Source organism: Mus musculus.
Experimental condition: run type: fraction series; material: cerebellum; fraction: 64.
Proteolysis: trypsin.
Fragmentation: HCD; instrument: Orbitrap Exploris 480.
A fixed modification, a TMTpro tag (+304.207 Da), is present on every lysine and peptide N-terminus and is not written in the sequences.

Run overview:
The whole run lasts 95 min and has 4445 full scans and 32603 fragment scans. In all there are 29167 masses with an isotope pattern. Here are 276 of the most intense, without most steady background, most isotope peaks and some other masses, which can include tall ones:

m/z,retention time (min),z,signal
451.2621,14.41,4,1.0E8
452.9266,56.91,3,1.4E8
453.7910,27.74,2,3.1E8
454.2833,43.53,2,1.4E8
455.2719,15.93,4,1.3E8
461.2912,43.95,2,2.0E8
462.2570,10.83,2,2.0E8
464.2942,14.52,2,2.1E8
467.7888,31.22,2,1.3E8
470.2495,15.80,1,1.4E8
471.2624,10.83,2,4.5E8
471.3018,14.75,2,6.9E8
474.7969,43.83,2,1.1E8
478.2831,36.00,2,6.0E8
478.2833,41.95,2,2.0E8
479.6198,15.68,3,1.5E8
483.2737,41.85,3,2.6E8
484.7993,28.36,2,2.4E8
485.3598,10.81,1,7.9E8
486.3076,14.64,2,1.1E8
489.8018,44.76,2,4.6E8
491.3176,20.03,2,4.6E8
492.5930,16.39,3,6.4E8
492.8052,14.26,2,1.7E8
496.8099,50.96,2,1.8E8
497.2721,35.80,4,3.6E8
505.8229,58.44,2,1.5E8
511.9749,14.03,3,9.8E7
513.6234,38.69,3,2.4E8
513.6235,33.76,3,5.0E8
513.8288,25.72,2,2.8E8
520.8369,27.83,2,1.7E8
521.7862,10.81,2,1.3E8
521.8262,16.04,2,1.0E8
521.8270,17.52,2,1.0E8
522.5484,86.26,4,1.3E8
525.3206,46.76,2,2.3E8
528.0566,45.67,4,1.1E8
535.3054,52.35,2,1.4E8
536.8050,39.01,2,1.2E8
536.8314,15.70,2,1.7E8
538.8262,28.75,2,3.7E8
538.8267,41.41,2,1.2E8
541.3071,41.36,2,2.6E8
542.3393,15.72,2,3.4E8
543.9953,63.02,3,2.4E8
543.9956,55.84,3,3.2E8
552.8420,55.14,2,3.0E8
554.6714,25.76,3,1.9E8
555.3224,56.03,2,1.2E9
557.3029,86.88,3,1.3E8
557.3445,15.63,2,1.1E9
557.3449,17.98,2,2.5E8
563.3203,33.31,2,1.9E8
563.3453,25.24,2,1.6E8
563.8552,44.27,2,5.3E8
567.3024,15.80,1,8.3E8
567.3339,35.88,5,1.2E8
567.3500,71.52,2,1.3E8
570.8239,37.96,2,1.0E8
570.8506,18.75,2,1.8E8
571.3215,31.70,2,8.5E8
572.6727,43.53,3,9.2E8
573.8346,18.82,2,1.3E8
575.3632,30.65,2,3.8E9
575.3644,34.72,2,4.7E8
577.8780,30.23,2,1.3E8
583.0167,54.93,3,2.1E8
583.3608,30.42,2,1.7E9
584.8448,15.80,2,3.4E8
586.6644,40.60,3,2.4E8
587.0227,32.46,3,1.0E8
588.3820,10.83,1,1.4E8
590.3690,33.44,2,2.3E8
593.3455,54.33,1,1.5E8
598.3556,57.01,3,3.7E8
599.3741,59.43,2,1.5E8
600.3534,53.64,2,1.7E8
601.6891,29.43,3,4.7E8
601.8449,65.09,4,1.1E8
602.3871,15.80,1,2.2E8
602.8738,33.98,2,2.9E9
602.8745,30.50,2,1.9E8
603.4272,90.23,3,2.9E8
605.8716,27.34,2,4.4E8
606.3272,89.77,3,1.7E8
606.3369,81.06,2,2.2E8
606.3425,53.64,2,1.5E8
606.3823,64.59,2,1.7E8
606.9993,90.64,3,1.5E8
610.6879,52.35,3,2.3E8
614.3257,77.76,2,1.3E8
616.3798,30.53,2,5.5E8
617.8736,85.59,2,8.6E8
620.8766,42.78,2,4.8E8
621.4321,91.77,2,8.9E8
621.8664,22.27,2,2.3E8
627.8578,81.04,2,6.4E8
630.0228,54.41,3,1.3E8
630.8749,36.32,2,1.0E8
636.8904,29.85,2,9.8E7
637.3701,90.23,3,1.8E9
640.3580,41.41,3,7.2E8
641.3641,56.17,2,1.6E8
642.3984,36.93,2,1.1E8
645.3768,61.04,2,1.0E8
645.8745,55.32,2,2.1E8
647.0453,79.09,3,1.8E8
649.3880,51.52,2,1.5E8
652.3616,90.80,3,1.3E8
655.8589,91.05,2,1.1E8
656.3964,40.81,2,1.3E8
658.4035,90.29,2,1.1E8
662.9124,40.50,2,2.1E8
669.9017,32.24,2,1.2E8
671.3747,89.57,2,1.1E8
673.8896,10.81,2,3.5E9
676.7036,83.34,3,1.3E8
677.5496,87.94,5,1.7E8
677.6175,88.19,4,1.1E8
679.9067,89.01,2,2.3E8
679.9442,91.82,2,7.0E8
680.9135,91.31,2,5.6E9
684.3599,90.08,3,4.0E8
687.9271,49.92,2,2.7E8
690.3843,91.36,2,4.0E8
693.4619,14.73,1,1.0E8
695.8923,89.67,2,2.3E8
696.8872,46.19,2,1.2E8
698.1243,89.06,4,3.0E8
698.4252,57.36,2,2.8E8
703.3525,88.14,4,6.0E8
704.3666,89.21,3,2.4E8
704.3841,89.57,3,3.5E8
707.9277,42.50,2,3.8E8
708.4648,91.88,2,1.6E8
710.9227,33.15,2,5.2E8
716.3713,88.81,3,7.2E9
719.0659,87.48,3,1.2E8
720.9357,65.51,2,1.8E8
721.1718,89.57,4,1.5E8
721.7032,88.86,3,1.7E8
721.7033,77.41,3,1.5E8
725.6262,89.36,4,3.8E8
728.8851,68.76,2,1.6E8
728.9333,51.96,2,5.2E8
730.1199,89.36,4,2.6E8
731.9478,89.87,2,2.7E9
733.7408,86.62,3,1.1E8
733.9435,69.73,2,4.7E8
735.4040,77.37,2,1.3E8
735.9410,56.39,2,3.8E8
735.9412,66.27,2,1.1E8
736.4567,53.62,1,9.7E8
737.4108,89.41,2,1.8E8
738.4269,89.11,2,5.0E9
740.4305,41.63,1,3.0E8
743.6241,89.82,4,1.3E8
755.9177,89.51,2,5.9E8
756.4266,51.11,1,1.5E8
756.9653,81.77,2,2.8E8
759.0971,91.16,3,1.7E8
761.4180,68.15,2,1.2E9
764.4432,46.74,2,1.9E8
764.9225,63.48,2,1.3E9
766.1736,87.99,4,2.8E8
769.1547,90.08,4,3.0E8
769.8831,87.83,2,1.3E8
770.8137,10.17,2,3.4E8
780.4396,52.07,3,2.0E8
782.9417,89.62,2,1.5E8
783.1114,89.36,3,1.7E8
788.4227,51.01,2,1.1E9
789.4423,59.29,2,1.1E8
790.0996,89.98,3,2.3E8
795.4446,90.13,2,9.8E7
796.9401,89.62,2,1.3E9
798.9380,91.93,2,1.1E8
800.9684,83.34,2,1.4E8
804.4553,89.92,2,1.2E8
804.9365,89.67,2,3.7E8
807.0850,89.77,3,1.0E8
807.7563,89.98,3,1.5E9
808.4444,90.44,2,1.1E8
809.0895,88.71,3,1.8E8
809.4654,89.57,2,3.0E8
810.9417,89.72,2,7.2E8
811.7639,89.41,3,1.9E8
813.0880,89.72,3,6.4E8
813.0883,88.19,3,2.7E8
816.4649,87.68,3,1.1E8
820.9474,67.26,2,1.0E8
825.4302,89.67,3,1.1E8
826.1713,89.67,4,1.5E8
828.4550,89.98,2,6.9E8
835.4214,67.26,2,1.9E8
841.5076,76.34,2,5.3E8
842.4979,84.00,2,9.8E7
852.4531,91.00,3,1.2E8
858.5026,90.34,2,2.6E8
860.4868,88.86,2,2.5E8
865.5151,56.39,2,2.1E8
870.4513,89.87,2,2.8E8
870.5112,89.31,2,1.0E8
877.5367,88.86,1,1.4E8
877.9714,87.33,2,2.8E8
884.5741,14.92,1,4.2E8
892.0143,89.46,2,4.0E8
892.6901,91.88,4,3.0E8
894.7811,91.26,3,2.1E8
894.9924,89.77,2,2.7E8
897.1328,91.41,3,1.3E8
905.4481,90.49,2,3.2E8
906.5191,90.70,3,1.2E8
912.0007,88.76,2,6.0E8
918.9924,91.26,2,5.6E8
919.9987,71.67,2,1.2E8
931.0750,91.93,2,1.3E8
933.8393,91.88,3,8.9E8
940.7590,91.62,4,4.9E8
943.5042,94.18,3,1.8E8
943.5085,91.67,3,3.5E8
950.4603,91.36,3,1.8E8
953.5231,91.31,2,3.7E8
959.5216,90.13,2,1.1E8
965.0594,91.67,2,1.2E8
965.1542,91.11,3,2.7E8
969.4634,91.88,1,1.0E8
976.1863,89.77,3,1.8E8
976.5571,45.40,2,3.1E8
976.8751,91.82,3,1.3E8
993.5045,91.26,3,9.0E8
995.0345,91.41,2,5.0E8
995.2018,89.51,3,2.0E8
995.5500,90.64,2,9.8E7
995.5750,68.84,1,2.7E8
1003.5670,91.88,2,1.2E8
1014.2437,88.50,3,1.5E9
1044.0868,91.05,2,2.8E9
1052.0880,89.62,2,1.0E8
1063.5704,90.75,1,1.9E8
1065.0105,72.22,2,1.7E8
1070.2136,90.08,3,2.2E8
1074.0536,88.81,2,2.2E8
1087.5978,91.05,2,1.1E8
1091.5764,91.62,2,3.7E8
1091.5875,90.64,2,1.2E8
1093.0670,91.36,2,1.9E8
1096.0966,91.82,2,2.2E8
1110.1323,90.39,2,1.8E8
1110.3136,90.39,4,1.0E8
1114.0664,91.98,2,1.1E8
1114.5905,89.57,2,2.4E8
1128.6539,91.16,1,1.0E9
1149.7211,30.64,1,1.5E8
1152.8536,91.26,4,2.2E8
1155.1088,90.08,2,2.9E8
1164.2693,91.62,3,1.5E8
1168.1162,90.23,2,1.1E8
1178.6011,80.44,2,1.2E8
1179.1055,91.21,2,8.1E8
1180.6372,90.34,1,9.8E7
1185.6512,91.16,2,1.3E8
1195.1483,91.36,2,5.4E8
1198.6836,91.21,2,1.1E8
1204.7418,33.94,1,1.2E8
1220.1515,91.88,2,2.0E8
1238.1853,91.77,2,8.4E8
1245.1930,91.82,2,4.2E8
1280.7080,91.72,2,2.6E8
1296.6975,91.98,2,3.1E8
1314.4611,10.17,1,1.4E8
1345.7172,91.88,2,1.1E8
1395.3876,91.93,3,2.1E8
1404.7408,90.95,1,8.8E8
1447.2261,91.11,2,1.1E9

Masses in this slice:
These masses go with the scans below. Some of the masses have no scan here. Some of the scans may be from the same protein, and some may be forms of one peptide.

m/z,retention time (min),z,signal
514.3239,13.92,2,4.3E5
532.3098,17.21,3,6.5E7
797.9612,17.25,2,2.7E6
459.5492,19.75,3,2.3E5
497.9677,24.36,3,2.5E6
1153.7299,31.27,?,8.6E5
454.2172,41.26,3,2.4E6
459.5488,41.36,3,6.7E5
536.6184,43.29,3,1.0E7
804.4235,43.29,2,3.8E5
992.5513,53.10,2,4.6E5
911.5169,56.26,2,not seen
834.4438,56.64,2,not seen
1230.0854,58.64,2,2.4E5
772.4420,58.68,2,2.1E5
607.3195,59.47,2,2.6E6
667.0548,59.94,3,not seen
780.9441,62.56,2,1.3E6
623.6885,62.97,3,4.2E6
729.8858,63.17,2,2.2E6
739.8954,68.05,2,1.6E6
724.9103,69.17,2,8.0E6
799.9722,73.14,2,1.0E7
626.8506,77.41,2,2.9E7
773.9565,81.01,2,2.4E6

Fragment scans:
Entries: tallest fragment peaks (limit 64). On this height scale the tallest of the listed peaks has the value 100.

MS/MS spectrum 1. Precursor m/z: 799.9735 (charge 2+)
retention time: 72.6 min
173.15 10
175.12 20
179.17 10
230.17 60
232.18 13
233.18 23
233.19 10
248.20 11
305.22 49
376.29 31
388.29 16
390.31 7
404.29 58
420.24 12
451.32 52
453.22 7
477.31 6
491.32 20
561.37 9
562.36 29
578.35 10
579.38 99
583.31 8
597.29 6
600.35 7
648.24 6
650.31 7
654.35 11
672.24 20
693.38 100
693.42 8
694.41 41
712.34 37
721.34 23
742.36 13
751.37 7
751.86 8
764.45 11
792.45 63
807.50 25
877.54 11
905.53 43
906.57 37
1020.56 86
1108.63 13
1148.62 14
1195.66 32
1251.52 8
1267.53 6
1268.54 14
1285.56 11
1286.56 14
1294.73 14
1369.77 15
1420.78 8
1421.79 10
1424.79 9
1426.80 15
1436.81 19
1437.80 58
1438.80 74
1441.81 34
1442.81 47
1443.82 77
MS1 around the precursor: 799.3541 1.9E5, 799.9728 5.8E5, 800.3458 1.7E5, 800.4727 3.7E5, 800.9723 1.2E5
Assignments: y1 +K (451.32), y2 +Q (579.38), y3 +D (694.41), y4 +I (807.50), y5 +V (906.57), y7 +SD (1108.63), y8 +S (1195.66), b1 +V (404.29), b2 +S (491.32), b3 +S (578.35), b4 +D (693.38), b5 +V (792.45), b6 +I (905.53), b7 +D (1020.56), b8 +Q (1148.62), y2-H2O (561.37), y2-NH3 (562.36), a1 (376.29), a5 (764.45), a6 (877.54), tag ion (305.22)
Proposed peptide: VSSDVIDQK [confident]

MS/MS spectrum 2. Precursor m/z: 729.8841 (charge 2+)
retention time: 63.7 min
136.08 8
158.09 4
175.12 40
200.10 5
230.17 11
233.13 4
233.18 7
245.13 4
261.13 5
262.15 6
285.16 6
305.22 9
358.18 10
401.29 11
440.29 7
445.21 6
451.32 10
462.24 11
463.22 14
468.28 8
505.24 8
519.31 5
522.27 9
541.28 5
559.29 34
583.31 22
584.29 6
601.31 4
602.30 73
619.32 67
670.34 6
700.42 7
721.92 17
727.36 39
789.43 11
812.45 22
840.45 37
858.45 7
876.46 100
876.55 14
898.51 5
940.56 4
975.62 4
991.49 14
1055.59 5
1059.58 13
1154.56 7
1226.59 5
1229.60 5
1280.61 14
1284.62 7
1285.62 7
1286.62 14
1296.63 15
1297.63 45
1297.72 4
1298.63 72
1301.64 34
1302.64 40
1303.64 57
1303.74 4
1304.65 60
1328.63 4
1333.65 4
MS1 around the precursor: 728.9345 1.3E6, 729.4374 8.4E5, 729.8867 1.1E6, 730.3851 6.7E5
Assignments: y1 +R (175.12), y2 +S (262.15), y4 +PY (522.27), y5 +P (619.32), y7 +GI (789.43), y8 +S (876.46), y9 +D (991.49), b1 +Y (468.28), b2 +D (583.31), b3 +S (670.34), b4 +G (727.36), b5 +I (840.45), y1-NH3 (158.09), y2-NH3 (245.13), y4-NH3 (505.24), y5-H2O (601.31), y5-NH3 (602.30), y8-H2O (858.45), a1 (440.29), a5 (812.45), int PY-CO (233.13), int PY (261.13), int PPY (358.18), int PPYS (445.21), imm(Y) (136.08), tag ion (305.22)
Proposed peptide: YDSGIPPYSR [confident]

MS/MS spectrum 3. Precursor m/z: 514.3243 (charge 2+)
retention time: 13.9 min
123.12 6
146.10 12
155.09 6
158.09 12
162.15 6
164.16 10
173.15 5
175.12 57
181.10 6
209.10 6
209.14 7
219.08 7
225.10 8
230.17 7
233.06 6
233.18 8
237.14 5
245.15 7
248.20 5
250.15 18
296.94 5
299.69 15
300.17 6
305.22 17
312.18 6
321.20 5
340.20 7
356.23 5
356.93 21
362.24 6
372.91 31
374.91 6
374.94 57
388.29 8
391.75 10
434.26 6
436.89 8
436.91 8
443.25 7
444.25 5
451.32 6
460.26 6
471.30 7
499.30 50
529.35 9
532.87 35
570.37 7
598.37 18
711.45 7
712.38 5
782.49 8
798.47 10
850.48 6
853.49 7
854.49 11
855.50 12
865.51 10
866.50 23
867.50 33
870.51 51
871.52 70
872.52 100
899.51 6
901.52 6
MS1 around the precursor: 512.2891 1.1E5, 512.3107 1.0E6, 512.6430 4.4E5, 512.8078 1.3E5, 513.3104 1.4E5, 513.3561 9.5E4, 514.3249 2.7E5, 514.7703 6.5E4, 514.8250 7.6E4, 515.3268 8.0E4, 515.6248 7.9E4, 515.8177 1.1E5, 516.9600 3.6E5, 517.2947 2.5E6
Assignments: y1 +R (175.12), y5 (529.35), b1 +G (362.24), b2 +H (499.30), b3 +V (598.37), b4 +I (711.45), b4++ (356.23), b5 +A (782.49), b5++ (391.75), y1-NH3 (158.09), y3-NH3 (300.17), a2 (471.30), a3 (570.37), tag ion (305.22)
Proposed peptide: GHVIAAR [fairly confident]

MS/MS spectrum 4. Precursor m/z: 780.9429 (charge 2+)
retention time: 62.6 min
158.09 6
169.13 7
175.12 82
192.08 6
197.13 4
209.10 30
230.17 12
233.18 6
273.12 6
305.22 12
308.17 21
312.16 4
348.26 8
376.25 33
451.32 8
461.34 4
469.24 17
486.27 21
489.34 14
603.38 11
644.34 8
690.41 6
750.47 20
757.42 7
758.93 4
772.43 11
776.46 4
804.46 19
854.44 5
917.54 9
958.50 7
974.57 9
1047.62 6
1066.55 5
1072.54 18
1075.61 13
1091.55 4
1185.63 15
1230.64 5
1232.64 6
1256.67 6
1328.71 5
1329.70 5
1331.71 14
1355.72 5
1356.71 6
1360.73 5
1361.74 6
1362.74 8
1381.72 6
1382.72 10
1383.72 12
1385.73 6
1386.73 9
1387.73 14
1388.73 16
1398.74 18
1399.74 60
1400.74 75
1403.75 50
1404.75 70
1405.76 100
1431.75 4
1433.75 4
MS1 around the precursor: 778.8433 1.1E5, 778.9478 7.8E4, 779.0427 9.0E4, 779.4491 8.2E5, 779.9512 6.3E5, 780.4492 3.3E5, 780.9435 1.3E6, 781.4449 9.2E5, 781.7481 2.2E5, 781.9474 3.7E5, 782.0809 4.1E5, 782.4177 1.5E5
Assignments: y1 +R (175.12), y4 +PVD (486.27), y6 +GT (644.34), y7 +L (757.42), y9 +SN (958.50), y10 +N (1072.54), y11 +I (1185.63), b1 +A (376.25), b2 +I (489.34), b3 +N (603.38), b4 +S (690.41), b5 +N (804.46), b6 +L (917.54), b7 +G (974.57), b8 +T (1075.61), y1-NH3 (158.09), y2-NH3 (273.12), y4-NH3 (469.24), y8-NH3 (854.44), a1 (348.26), a2 (461.34), a5 (776.46), a8 (1047.62), precursor-NH3++ (772.43), int PVD (312.16), tag ion (305.22)
Proposed peptide: AINSNLGTPVDR [confident]

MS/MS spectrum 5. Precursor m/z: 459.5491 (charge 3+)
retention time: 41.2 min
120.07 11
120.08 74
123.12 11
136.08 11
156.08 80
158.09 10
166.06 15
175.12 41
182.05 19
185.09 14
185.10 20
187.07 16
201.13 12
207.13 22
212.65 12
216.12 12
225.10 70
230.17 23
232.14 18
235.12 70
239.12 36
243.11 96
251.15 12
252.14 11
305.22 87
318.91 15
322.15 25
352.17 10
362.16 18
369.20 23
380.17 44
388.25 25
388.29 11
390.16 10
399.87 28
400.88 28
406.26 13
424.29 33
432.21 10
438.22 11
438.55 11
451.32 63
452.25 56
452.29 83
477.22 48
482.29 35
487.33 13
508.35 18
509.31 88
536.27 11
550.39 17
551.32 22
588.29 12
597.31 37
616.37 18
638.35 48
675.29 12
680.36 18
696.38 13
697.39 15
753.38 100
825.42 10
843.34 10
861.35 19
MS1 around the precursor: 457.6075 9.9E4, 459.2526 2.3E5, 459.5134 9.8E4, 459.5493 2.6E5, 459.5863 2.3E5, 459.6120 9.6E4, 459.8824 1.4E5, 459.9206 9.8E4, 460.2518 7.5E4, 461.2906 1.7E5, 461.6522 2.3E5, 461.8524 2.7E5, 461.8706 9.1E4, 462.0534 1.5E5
Assignments: y1 +H (156.08), y2 +S (243.11), y3 +H (380.17), y4 +P (477.22), y4++ (239.12), b1 +F (452.29), b2 +G (509.31), b3 +E (638.35), b4 +D (753.38), y2-H2O (225.10), y3-H2O (362.16), y6-CH4SO (675.29), y8-CH4SO (861.35), a1 (424.29), precursor-CH4SO+++ (438.22), int GE (187.07), int PH-CO (207.13), int PH (235.12), int PHS (322.15), imm(F) (120.08), tag ion (305.22), precursor-CH4SO+++ 13C (438.55)
Proposed peptide: FGEDM[Oxidation]PHSH [confident]

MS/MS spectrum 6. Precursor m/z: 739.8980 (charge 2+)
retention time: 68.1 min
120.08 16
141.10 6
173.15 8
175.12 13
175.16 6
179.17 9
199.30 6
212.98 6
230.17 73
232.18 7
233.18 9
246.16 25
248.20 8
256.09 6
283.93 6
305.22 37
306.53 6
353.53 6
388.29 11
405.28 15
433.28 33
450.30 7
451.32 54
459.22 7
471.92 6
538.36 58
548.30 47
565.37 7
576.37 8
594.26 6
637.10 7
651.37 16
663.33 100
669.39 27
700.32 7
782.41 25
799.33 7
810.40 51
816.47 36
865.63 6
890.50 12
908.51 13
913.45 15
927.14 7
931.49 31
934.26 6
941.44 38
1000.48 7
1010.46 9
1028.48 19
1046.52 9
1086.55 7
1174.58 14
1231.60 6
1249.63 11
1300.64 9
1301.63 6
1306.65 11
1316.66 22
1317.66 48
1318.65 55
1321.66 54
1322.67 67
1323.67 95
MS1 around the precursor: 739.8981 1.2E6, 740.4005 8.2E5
Assignments: y1 +K (451.32), y2 +S (538.36), y3 +M (669.39), y4 +F (816.47), y5 +D (931.49), y6 +D (1046.52), b1 +Q (433.28), b2 +D (548.30), b3 +D (663.33), b4 +F (810.40), b5 +M (941.44), b6 +S (1028.48), b6-H2O (1010.46), a1 (405.28), a4 (782.41), a5 (913.45), a6 (1000.48), imm(F) (120.08), tag ion (305.22)
Proposed peptide: QDDFMSK [confident]

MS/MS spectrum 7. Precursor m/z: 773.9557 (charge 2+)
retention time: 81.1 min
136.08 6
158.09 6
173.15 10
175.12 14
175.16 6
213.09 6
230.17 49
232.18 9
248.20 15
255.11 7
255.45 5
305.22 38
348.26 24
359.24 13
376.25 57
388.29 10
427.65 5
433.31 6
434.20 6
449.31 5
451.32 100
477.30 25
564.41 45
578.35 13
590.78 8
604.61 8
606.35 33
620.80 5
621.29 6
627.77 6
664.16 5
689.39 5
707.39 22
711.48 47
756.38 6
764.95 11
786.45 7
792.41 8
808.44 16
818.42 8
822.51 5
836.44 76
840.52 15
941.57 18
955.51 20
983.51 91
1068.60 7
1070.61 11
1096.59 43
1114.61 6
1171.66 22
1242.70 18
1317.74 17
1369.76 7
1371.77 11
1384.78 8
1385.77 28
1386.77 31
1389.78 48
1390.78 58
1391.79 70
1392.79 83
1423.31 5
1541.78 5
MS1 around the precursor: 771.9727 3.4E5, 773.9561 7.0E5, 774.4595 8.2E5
Assignments: y1 +K (451.32), y2 +I (564.41), y3 +F (711.48), y4 +E (840.52), y5 +T (941.57), y6 +E (1070.61), y7 +T (1171.66), b1 +A (376.25), b2 +T (477.30), b3 +E (606.35), b4 +T (707.39), b5 +E (836.44), b6 +F (983.51), b7 +I (1096.59), y1-H2O (433.31), y4-H2O (822.51), b4-H2O (689.39), b5-H2O (818.42), a1 (348.26), a2 (449.31), a3 (578.35), a5 (808.44), a6 (955.51), a7 (1068.60), precursor-H2O++ (764.95), tag ion (305.22)
Proposed peptide: ATETEFIK [confident]

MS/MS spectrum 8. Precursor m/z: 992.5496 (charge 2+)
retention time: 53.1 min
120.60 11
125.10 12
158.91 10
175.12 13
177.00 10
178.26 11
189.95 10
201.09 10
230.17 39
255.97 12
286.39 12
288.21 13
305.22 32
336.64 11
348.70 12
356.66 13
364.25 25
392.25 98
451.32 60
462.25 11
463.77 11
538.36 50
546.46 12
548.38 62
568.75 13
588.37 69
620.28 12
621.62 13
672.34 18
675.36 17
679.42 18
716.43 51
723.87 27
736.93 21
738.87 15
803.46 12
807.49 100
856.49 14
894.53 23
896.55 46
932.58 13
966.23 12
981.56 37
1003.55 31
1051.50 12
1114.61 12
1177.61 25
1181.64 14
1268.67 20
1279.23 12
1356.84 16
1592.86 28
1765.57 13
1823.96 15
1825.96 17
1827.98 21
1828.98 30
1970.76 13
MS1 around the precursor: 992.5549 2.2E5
Assignments: y1 +K (451.32), y2 +S (538.36), y5 +PTA (807.49), y6 +S (894.53), y7 +S (981.56), y9 +AE (1181.64), y10 +S (1268.67), y13 +PVQ (1592.86), b1 +S (392.25), b3 +PV (588.37), b4 +Q (716.43), b5 +S (803.46), b7 +AE (1003.55), b9 +SS (1177.61), b6-H2O (856.49), a1 (364.25), tag ion (305.22)
Proposed peptide: SPVQSAESSPTASK [confident]

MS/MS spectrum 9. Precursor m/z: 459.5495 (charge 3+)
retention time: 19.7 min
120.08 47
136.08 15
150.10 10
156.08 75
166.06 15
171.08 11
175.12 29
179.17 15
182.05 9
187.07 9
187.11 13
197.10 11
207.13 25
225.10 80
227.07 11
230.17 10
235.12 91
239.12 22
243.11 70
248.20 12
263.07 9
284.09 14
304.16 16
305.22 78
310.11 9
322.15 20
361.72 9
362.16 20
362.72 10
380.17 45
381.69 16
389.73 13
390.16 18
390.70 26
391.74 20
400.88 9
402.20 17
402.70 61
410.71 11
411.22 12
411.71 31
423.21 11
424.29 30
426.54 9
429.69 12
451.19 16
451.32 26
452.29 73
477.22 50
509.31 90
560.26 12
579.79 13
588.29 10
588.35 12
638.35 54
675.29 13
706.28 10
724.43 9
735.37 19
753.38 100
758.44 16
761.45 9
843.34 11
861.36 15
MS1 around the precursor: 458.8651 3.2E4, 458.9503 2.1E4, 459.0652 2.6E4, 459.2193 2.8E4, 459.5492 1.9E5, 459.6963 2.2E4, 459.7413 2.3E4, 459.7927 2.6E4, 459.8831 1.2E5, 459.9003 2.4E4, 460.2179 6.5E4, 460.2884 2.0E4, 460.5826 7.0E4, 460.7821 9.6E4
Same precursor as scan 5, but 21 min earlier. The peaks in common include that scan's b2, b3, b4, y1, y2, y3, y4 and y4++.
Assignments: y1 +H (156.08), y2 +S (243.11), y3 +H (380.17), y4 +P (477.22), y4++ (239.12), b1 +F (452.29), b2 +G (509.31), b3 +E (638.35), b4 +D (753.38), y2-H2O (225.10), y3-H2O (362.16), y5-CH4SO (560.26), y6-CH4SO (675.29), y8-CH4SO (861.36), b4-H2O (735.37), a1 (424.29), int GE (187.07), int PH-CO (207.13), int PH (235.12), int DM[Oxidation] (263.07), int PHS (322.15), imm(F) (120.08), tag ion (305.22)
Proposed peptide: FGEDM[Oxidation]PHSH [confident]

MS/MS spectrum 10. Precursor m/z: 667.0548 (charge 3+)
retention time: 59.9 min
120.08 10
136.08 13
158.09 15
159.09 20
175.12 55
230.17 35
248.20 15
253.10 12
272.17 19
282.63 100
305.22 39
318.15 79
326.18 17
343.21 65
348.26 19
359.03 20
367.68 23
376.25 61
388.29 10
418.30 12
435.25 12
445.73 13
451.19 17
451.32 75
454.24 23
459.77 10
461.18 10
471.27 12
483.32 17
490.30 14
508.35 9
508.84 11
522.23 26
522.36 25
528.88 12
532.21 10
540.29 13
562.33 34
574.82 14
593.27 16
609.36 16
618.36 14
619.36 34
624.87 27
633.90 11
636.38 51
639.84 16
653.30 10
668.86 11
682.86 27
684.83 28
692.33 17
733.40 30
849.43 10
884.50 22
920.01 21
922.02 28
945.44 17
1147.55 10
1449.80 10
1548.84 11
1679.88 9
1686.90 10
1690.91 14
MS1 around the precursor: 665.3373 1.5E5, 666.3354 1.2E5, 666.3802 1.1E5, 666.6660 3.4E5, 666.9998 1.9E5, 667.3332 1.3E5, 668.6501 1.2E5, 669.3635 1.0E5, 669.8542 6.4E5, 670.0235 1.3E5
Assignments: y1 +K (451.32), y2 +A (522.36), b1 +L (418.30), b5++ (459.77), b7++ +TE (574.82), b9++ +ES (682.86), b11 +LA (1548.84), tag ion (305.22)
Proposed peptide: LRNTETEESLAK [fairly confident]

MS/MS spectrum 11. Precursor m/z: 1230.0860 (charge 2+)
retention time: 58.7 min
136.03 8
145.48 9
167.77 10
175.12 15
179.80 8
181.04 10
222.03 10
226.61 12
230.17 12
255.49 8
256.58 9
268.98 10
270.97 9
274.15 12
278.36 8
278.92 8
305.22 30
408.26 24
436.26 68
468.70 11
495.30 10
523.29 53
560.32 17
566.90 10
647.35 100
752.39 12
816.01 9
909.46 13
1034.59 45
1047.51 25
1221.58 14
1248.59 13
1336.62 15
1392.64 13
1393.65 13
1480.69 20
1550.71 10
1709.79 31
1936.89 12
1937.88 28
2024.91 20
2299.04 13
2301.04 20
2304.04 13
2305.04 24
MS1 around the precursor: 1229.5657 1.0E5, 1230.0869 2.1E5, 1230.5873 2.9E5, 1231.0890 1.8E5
Assignments: y1 +R (175.12), y5 (560.32), y6 +S (647.35), y10 (1047.51), y12 +NS (1248.59), y14 +GS (1392.64), y16 +AS (1550.71), y20 (1936.89), b1 +M (436.26), b2 +S (523.29), b6 (909.46), a1 (408.26), a2 (495.30), precursor-NH3++ (1221.58), tag ion (305.22), y14 13C (1393.65)
Proposed peptide: MSPMGTASGSNSPTSDSASVQR [fairly confident]

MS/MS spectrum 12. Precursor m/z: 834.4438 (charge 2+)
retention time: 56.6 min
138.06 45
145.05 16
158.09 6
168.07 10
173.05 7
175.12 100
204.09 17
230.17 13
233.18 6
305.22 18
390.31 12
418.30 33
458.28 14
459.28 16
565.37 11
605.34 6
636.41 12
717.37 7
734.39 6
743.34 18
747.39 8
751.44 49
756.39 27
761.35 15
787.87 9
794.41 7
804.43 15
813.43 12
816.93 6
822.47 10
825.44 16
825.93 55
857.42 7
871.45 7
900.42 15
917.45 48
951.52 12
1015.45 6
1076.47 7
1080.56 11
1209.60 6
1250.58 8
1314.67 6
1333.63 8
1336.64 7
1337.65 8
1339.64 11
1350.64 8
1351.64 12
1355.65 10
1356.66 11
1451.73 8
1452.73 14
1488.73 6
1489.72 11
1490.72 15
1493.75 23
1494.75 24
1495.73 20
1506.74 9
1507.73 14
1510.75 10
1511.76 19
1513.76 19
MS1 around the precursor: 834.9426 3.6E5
Assignments: y1 +R (175.12), y3 +QR (459.28), y5 +EE (717.37), y7 +AE (917.45), y10 +FAD (1250.58), b1 +L (418.30), b2 +F (565.37), b3 +A (636.41), b4 +D (751.44), b5 +A (822.47), b6 +E (951.52), b7 +E (1080.56), b8 +E (1209.60), b9 +Q (1337.65), b10 +R (1493.75), b10++ (747.39), y1-NH3 (158.09), y7-NH3 (900.42), y8-NH3 (1015.45), a1 (390.31), precursor-H2O++ (825.44), precursor-NH3++ (825.93), tag ion (305.22), b10 13C (1494.75)
Proposed peptide: LFADAEEEQRR [confident]

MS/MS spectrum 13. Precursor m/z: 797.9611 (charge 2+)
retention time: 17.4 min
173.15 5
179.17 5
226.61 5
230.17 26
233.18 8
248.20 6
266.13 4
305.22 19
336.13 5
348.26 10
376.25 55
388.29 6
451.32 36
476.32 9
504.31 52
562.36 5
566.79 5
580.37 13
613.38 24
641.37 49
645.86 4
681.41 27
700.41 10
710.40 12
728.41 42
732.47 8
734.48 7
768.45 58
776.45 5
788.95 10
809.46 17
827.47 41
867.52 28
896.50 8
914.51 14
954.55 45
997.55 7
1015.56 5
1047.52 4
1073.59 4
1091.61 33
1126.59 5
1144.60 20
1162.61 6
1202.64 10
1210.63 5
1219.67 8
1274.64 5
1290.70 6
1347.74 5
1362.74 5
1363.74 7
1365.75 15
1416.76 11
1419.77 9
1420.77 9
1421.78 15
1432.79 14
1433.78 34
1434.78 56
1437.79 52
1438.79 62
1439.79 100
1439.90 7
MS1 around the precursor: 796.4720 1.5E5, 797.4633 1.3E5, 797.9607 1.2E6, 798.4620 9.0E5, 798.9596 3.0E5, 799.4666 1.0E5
Assignments: y1 +K (451.32), y2 +E (580.37), y3 +T (681.41), y4 +S (768.45), y5 +V (867.52), y6 +S (954.55), y7 +H (1091.61), y8 +Q (1219.67), b1 +A (376.25), b2 +Q (504.31), b3 +H (641.37), b4 +S (728.41), b5 +V (827.47), b6 +S (914.51), b7 +T (1015.56), b8 +E (1144.60), y2-H2O (562.36), y7-H2O (1073.59), y8-NH3 (1202.64), b4-H2O (710.40), b5-H2O (809.46), b6-H2O (896.50), b7-H2O (997.55), b8-H2O (1126.59), a1 (348.26), a2 (476.32), a3 (613.38), a4 (700.41), precursor-H2O++ (788.95), int QH (266.13), tag ion (305.22)
Proposed peptide: AQHSVSTEK [confident]

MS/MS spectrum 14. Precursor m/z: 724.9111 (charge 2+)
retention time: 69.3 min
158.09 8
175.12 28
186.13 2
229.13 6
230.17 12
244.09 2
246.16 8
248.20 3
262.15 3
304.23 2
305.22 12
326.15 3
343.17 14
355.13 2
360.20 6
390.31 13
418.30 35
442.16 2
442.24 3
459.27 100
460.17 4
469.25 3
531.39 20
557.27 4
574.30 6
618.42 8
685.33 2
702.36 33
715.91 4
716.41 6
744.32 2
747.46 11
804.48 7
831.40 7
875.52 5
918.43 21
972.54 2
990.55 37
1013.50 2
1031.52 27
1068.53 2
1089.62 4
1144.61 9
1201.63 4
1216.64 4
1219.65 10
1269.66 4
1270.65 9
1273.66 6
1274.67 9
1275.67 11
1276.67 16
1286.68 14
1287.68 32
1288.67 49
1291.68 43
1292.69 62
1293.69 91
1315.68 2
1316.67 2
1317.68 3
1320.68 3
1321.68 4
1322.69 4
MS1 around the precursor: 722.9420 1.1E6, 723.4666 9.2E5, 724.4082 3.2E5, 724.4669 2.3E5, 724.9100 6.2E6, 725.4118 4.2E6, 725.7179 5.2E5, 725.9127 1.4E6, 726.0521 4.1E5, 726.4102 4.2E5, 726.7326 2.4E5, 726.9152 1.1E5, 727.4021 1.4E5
Assignments: y1 +R (175.12), y2 +A (246.16), y3 +N (360.20), y4 +V (459.27), y5 +D (574.30), y7 +GA (702.36), y8 +E (831.40), y9 +S (918.43), y10 +L (1031.52), b1 +L (418.30), b2 +L (531.39), b3 +S (618.42), b4 +E (747.46), b5 +G (804.48), b6 +A (875.52), b7 +D (990.55), b8 +V (1089.62), y1-NH3 (158.09), y2-NH3 (229.13), y3-NH3 (343.17), y4-NH3 (442.24), y5-NH3 (557.27), y7-NH3 (685.33), y10-H2O (1013.50), b7-H2O (972.54), a1 (390.31), precursor-H2O++ (715.91), int GAD (244.09), tag ion (305.22), precursor-H2O++ 13C (716.41)
Proposed peptide: LLSEGADVNAR [confident]

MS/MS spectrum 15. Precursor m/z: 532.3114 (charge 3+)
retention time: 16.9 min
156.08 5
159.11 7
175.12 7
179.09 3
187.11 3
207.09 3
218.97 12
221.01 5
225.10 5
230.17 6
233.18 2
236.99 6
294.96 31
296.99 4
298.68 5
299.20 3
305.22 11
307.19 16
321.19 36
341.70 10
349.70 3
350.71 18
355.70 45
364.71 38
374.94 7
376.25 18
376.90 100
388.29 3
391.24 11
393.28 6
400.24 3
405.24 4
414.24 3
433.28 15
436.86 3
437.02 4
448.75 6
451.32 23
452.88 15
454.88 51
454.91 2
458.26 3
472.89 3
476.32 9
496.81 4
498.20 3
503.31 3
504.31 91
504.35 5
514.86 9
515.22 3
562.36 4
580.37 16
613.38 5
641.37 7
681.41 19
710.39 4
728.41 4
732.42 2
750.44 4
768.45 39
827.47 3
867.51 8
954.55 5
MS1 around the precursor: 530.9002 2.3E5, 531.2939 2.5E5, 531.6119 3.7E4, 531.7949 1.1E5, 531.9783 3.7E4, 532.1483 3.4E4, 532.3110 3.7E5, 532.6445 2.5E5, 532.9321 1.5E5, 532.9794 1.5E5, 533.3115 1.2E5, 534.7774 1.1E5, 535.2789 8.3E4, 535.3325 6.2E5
The same neutral mass as scan 13, at another charge and at about the same time. The peaks in common include scan 13's b4, b5, y1, y2, y3, y4, y5 and y6.
Assignments: y1 +K (451.32), y2 +E (580.37), y3 +T (681.41), y4 +S (768.45), y5 +V (867.51), y6 +S (954.55), b1 +A (376.25), b2 +Q (504.31), b3 +H (641.37), b3++ (321.19), b4 +S (728.41), b4++ (364.71), b5 +V (827.47), b5++ (414.24), y2-H2O (562.36), y4-H2O (750.44), b4-H2O (710.39), b4-H2O++ (355.70), b5-H2O++ (405.24), b6-H2O++ (448.75), a2 (476.32), a3 (613.38), int SV-CO (159.11), int SV (187.11), int HS-H2O (207.09), int HS (225.10), tag ion (305.22)
Proposed peptide: AQHSVSTEK [confident]

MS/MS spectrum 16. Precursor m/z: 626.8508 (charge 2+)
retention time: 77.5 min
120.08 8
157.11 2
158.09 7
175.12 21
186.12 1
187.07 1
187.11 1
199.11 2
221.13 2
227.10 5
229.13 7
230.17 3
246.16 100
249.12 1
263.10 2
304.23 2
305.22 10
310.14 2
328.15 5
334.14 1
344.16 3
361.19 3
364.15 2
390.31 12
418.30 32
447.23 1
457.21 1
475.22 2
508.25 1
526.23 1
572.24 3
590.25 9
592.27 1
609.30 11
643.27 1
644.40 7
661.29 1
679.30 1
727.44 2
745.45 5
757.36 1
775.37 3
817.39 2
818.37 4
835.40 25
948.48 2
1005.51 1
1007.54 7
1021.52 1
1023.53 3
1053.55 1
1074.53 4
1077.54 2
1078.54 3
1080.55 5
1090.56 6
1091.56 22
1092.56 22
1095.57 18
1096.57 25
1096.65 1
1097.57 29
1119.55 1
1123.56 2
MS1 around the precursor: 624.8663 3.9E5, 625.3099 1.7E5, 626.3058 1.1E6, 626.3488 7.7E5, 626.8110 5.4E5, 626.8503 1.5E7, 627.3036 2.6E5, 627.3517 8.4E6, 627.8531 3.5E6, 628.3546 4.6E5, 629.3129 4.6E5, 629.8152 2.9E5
Assignments: y1 +R (175.12), y2 +A (246.16), y3 +D (361.19), y4 +F (508.25), y7 +TPE (835.40), b1 +L (418.30), b4 +TPE (745.45), b6 +FD (1007.54), y1-H2O (157.11), y1-NH3 (158.09), y2-NH3 (229.13), y3-NH3 (344.16), y7-H2O (817.39), y7-NH3 (818.37), b4-H2O (727.44), a1 (390.31), int DA (187.07), int TP (199.11), int PE (227.10), int FD (263.10), int TPE-H2O (310.14), int TPE (328.15), int FDA (334.14), int TPEF (475.22), imm(F) (120.08), tag ion (305.22)
Proposed peptide: LTPEFDAR [doubtful]

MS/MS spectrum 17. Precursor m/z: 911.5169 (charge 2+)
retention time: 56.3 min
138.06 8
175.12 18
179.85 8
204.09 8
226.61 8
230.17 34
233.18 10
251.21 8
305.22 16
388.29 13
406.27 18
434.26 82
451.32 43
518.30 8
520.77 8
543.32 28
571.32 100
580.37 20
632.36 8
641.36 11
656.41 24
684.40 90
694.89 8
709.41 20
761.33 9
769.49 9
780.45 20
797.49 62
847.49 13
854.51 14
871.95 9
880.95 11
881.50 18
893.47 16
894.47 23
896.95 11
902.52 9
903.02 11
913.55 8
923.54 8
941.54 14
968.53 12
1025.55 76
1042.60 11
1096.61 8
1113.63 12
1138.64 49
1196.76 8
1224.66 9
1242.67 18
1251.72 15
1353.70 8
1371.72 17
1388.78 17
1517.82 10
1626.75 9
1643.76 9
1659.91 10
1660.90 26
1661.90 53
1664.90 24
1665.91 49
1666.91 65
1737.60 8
Assignments: y1 +K (451.32), y2 +E (580.37), y3 +E (709.41), y4 +A (780.45), y5 +T (881.50), y6 +S (968.53), y7 +G (1025.55), y8 +L (1138.64), y9 +L (1251.72), y10 +H (1388.78), y10++ (694.89), b1 +E (434.26), b2 +H (571.32), b3 +L (684.40), b4 +L (797.49), b5 +G (854.51), b6 +S (941.54), b7 +T (1042.60), b8 +A (1113.63), b9 +E (1242.67), b10 +E (1371.72), b6-H2O (923.54), b9-H2O (1224.66), b10-H2O (1353.70), a1 (406.27), a2 (543.32), a3 (656.41), a4 (769.49), a6 (913.55), precursor-H2O++ (902.52), tag ion (305.22), precursor-H2O++ 13C (903.02)
Proposed peptide: EHLLGSTAEEK [confident]

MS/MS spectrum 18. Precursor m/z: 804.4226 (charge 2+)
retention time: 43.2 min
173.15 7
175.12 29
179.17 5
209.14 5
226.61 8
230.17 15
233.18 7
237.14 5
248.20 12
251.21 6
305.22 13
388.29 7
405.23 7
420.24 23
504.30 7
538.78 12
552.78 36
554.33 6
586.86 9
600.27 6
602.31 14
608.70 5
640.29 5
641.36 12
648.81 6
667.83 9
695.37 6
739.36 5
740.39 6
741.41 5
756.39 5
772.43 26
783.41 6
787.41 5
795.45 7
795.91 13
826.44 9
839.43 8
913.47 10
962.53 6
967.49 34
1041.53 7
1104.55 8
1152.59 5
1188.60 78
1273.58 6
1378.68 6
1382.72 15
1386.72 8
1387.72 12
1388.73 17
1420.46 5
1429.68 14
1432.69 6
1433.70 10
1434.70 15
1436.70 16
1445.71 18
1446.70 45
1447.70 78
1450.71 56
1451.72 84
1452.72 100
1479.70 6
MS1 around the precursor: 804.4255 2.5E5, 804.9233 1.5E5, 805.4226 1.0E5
Assignments: y1 +R (175.12), y3 +MV (405.23), y4 +V (504.30), y5 +H (641.36), y7 +GQ (826.44), y8 +S (913.47), y9 +Q (1041.53), y10 +F (1188.60), b1 +D (420.24), b3 +FQ (695.37), b5 +SG (839.43), b6 +Q (967.49), b7 +H (1104.55), b7++ (552.78), b8++ +V (602.31), b9++ +M (667.83), precursor-NH3++ (795.91), tag ion (305.22)
Proposed peptide: DFQSGQHVMVR [confident]

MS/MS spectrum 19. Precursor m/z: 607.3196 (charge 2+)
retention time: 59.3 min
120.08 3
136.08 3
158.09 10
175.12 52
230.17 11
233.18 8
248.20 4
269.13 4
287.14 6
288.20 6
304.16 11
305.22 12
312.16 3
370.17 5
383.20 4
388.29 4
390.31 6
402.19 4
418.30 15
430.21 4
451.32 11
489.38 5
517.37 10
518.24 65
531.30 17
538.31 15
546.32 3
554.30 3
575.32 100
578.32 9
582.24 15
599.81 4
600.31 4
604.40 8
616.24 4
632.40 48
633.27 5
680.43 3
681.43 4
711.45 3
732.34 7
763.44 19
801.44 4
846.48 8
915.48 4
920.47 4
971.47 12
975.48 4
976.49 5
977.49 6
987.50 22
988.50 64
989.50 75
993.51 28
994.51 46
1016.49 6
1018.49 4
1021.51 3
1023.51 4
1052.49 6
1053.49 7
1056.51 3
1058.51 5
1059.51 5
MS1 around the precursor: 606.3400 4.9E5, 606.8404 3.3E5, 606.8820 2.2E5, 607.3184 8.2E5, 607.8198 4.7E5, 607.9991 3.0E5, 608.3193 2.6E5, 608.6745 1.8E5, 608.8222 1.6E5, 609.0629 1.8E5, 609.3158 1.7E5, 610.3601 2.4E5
Assignments: y1 +R (175.12), y2 +E (304.16), y4 +MM[Oxidation] (582.24), b1 +L (418.30), b2 +V (517.37), b3 +D (632.40), b4 +M (763.44), y1-NH3 (158.09), y2-NH3 (287.14), y4-CH4SO (518.24), y5-CH4SO (633.27), y6-CH4SO (732.34), b5-CH4SO (846.48), b6-H2O (1021.51), a1 (390.31), a2 (489.38), a3 (604.40), precursor-CH4SO++ (575.32), tag ion (305.22)
Proposed peptide: LVDMM[Oxidation]ER [fairly confident]

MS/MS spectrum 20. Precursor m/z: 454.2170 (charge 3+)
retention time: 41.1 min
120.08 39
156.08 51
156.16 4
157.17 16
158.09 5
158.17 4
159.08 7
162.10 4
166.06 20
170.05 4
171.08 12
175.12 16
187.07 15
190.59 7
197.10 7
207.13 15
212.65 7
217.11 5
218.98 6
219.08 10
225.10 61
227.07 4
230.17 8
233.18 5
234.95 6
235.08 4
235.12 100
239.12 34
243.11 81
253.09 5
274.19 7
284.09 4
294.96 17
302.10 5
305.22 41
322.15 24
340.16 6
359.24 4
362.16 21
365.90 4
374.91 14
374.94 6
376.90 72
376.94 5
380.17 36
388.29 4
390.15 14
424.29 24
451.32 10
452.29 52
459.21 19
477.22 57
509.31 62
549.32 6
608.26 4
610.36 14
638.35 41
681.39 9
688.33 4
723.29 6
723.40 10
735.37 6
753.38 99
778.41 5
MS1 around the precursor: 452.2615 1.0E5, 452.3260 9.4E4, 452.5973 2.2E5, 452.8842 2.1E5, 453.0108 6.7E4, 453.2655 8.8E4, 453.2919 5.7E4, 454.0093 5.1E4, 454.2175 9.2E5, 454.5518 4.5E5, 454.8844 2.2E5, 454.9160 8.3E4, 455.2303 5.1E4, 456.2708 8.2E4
Compared with scan 5, this peptide measures about 16.00 Da lighter. Shared peaks include that scan's b2, b3, b4, y1, y2, y3, y4 and y4++.
Assignments: y1 +H (156.08), y2 +S (243.11), y3 +H (380.17), y3++ (190.59), y4 +P (477.22), y4++ (239.12), y5 +M (608.26), y6 +D (723.29), b1 +F (452.29), b2 +G (509.31), b3 +E (638.35), b4 +D (753.38), y2-H2O (225.10), y3-H2O (362.16), y4-H2O (459.21), b4-H2O (735.37), a1 (424.29), a3 (610.36), int GE-CO (159.08), int GE (187.07), int PH-CO (207.13), int PH (235.12), int GED-H2O (284.09), int GED (302.10), int PHS (322.15), imm(F) (120.08), tag ion (305.22)
Proposed peptide: FGEDMPHSH [confident]

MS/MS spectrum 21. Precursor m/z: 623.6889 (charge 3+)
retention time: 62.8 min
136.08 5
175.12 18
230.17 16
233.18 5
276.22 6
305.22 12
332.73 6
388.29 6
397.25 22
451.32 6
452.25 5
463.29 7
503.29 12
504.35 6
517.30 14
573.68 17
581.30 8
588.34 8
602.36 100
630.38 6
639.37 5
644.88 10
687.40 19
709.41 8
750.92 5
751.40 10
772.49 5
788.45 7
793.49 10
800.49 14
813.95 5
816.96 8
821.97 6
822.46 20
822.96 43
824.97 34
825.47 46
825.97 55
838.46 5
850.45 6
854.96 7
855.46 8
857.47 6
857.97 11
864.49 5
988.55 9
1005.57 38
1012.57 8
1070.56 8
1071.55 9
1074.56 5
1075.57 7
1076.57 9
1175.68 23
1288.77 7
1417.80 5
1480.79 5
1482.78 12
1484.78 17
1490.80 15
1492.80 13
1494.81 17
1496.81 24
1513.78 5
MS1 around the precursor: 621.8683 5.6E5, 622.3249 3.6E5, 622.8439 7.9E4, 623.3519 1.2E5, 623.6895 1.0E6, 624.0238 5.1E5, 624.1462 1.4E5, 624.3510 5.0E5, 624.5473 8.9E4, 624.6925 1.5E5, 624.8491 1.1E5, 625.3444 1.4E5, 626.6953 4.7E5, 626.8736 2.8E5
Assignments: y1 +R (175.12), y3++ +KG (332.73), y4 +E (793.49), y4++ (397.25), y6 +PD (1005.57), y6++ (503.29), y8 +GL (1175.68), y8++ (588.34), y9 +I (1288.77), y9++ (644.88), y10 +E (1417.80), y10++ (709.41), b1 +M[Oxidation] (452.25), b2 +E (581.30), b4 +IG (751.40), b5 +L (864.49), b7 +PD (1076.57), y6-NH3 (988.55), b2-CH4SO (517.30), b3-CH4SO (630.38), b4-CH4SO (687.40), b5-CH4SO (800.49), b7-CH4SO (1012.57), precursor-CH4SO+++ (602.36), tag ion (305.22)
Proposed peptide: M[Oxidation]EIGLPDEKGR [confident]

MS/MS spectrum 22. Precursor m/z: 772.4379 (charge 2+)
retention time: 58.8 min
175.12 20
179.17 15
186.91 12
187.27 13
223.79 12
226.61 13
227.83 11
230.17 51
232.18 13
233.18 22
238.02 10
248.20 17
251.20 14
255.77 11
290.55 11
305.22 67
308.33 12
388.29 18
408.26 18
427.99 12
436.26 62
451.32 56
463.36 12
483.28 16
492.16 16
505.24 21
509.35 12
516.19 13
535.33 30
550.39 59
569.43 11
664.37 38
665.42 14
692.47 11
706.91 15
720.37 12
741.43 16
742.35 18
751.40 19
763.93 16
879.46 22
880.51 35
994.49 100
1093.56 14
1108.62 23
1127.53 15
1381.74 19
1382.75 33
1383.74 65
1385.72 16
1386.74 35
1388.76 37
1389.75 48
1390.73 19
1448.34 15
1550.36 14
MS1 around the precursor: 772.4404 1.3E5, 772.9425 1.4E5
Assignments: y1 +K (451.32), y2 +V (550.39), y3 +D (665.42), y5 +SQ (880.51), y7 +VE (1108.62), b1 +M (436.26), b2 +V (535.33), b3 +E (664.37), b4 +S (751.40), b5 +Q (879.46), b6 +D (994.49), b7 +V (1093.56), a1 (408.26), precursor-NH3++ (763.93), tag ion (305.22)
Proposed peptide: MVESQDVK [confident]

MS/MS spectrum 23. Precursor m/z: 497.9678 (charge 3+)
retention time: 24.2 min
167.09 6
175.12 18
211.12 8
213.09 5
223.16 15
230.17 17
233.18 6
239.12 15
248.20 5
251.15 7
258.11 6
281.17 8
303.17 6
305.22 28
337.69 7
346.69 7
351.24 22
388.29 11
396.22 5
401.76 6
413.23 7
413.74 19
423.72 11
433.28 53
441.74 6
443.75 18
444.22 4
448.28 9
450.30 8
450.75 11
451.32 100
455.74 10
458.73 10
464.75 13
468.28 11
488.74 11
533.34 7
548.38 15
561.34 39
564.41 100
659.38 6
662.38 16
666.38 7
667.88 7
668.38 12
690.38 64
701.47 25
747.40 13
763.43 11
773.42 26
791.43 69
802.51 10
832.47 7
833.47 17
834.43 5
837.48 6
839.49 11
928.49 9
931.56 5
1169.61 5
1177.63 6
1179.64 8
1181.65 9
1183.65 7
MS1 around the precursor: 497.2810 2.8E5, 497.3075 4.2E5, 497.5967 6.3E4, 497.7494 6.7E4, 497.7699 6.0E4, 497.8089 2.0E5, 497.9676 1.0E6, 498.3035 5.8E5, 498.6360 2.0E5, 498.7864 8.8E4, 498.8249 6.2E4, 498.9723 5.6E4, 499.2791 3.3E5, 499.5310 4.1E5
Assignments: y1 +K (451.32), y2 +L (564.41), y3 +H (701.47), y3++ (351.24), y4 +T (802.51), y4++ (401.76), y5 +E (931.56), b1 +Q (433.28), b2 +Q (561.34), b3 +E (690.38), b4 +T (791.43), b5 +H (928.49), b5++ (464.75), b4-H2O (773.42), b5-H2O++ (455.74), a2 (533.34), a3 (662.38), a4 (763.43), int TH-CO (211.12), int HL-CO (223.16), int TH (239.12), int HL (251.15), int QE (258.11), tag ion (305.22)
Proposed peptide: QQETHLK [confident]

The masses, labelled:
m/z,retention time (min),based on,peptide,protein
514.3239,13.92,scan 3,GHVIAAR,Acaca (or a close relative)
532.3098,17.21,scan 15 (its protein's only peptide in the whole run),AQHSVSTEK,Phpt1 (rests on one peptide)
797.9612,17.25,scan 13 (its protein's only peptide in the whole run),AQHSVSTEK,Phpt1 (rests on one peptide)
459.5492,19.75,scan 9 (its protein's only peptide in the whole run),FGEDM[Oxidation]PHSH,Hdac6 (rests on one peptide)
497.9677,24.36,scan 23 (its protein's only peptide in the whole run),QQETHLK,Txlna (rests on one peptide)
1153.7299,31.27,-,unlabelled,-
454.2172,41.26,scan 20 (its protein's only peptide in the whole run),FGEDMPHSH,Hdac6 (rests on one peptide)
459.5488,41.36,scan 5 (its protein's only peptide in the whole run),FGEDM[Oxidation]PHSH,Hdac6 (rests on one peptide)
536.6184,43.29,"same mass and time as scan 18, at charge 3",DFQSGQHVMVR,Nsf
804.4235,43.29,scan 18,DFQSGQHVMVR,Nsf
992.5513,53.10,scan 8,SPVQSAESSPTASK,Tex2
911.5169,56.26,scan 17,EHLLGSTAEEK,Eef1e1
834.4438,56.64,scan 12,LFADAEEEQRR,Nsf
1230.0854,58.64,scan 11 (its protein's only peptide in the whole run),MSPMGTASGSNSPTSDSASVQR,Zfand5 (rests on one peptide)
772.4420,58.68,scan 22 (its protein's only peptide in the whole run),MVESQDVK,Bmpr1a (rests on one peptide)
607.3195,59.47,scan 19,LVDMM[Oxidation]ER,D1Pas1 (or a close relative)
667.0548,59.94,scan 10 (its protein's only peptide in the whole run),LRNTETEESLAK,Guk1 (rests on one peptide)
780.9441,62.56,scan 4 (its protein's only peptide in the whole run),AINSNLGTPVDR,Adck5 (rests on one peptide)
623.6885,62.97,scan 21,M[Oxidation]EIGLPDEKGR,Nsf
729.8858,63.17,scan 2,YDSGIPPYSR,Kcnab2
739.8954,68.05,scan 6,QDDFMSK,Tex2
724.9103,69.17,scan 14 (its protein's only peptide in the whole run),LLSEGADVNAR,Clpb (rests on one peptide)
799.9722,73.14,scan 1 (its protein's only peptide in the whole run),VSSDVIDQK,Eif3l (rests on one peptide)
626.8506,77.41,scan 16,LTPEFDAR (only a guess),-
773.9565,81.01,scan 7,ATETEFIK,Tex2

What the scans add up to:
- Scans 6, 7 and 8: 3 peptides of Testis-expressed protein 2 (Tex2, Q6ZPJ0). These scans cover residues 640-646, 795-808 and 1004-1011 of its 1128 residues.
- Scans 12, 18 and 21: 3 peptides of Vesicle-fusing ATPase (Nsf, P46460). These scans cover residues 28-38, 305-315 and 393-403 of its 744 residues.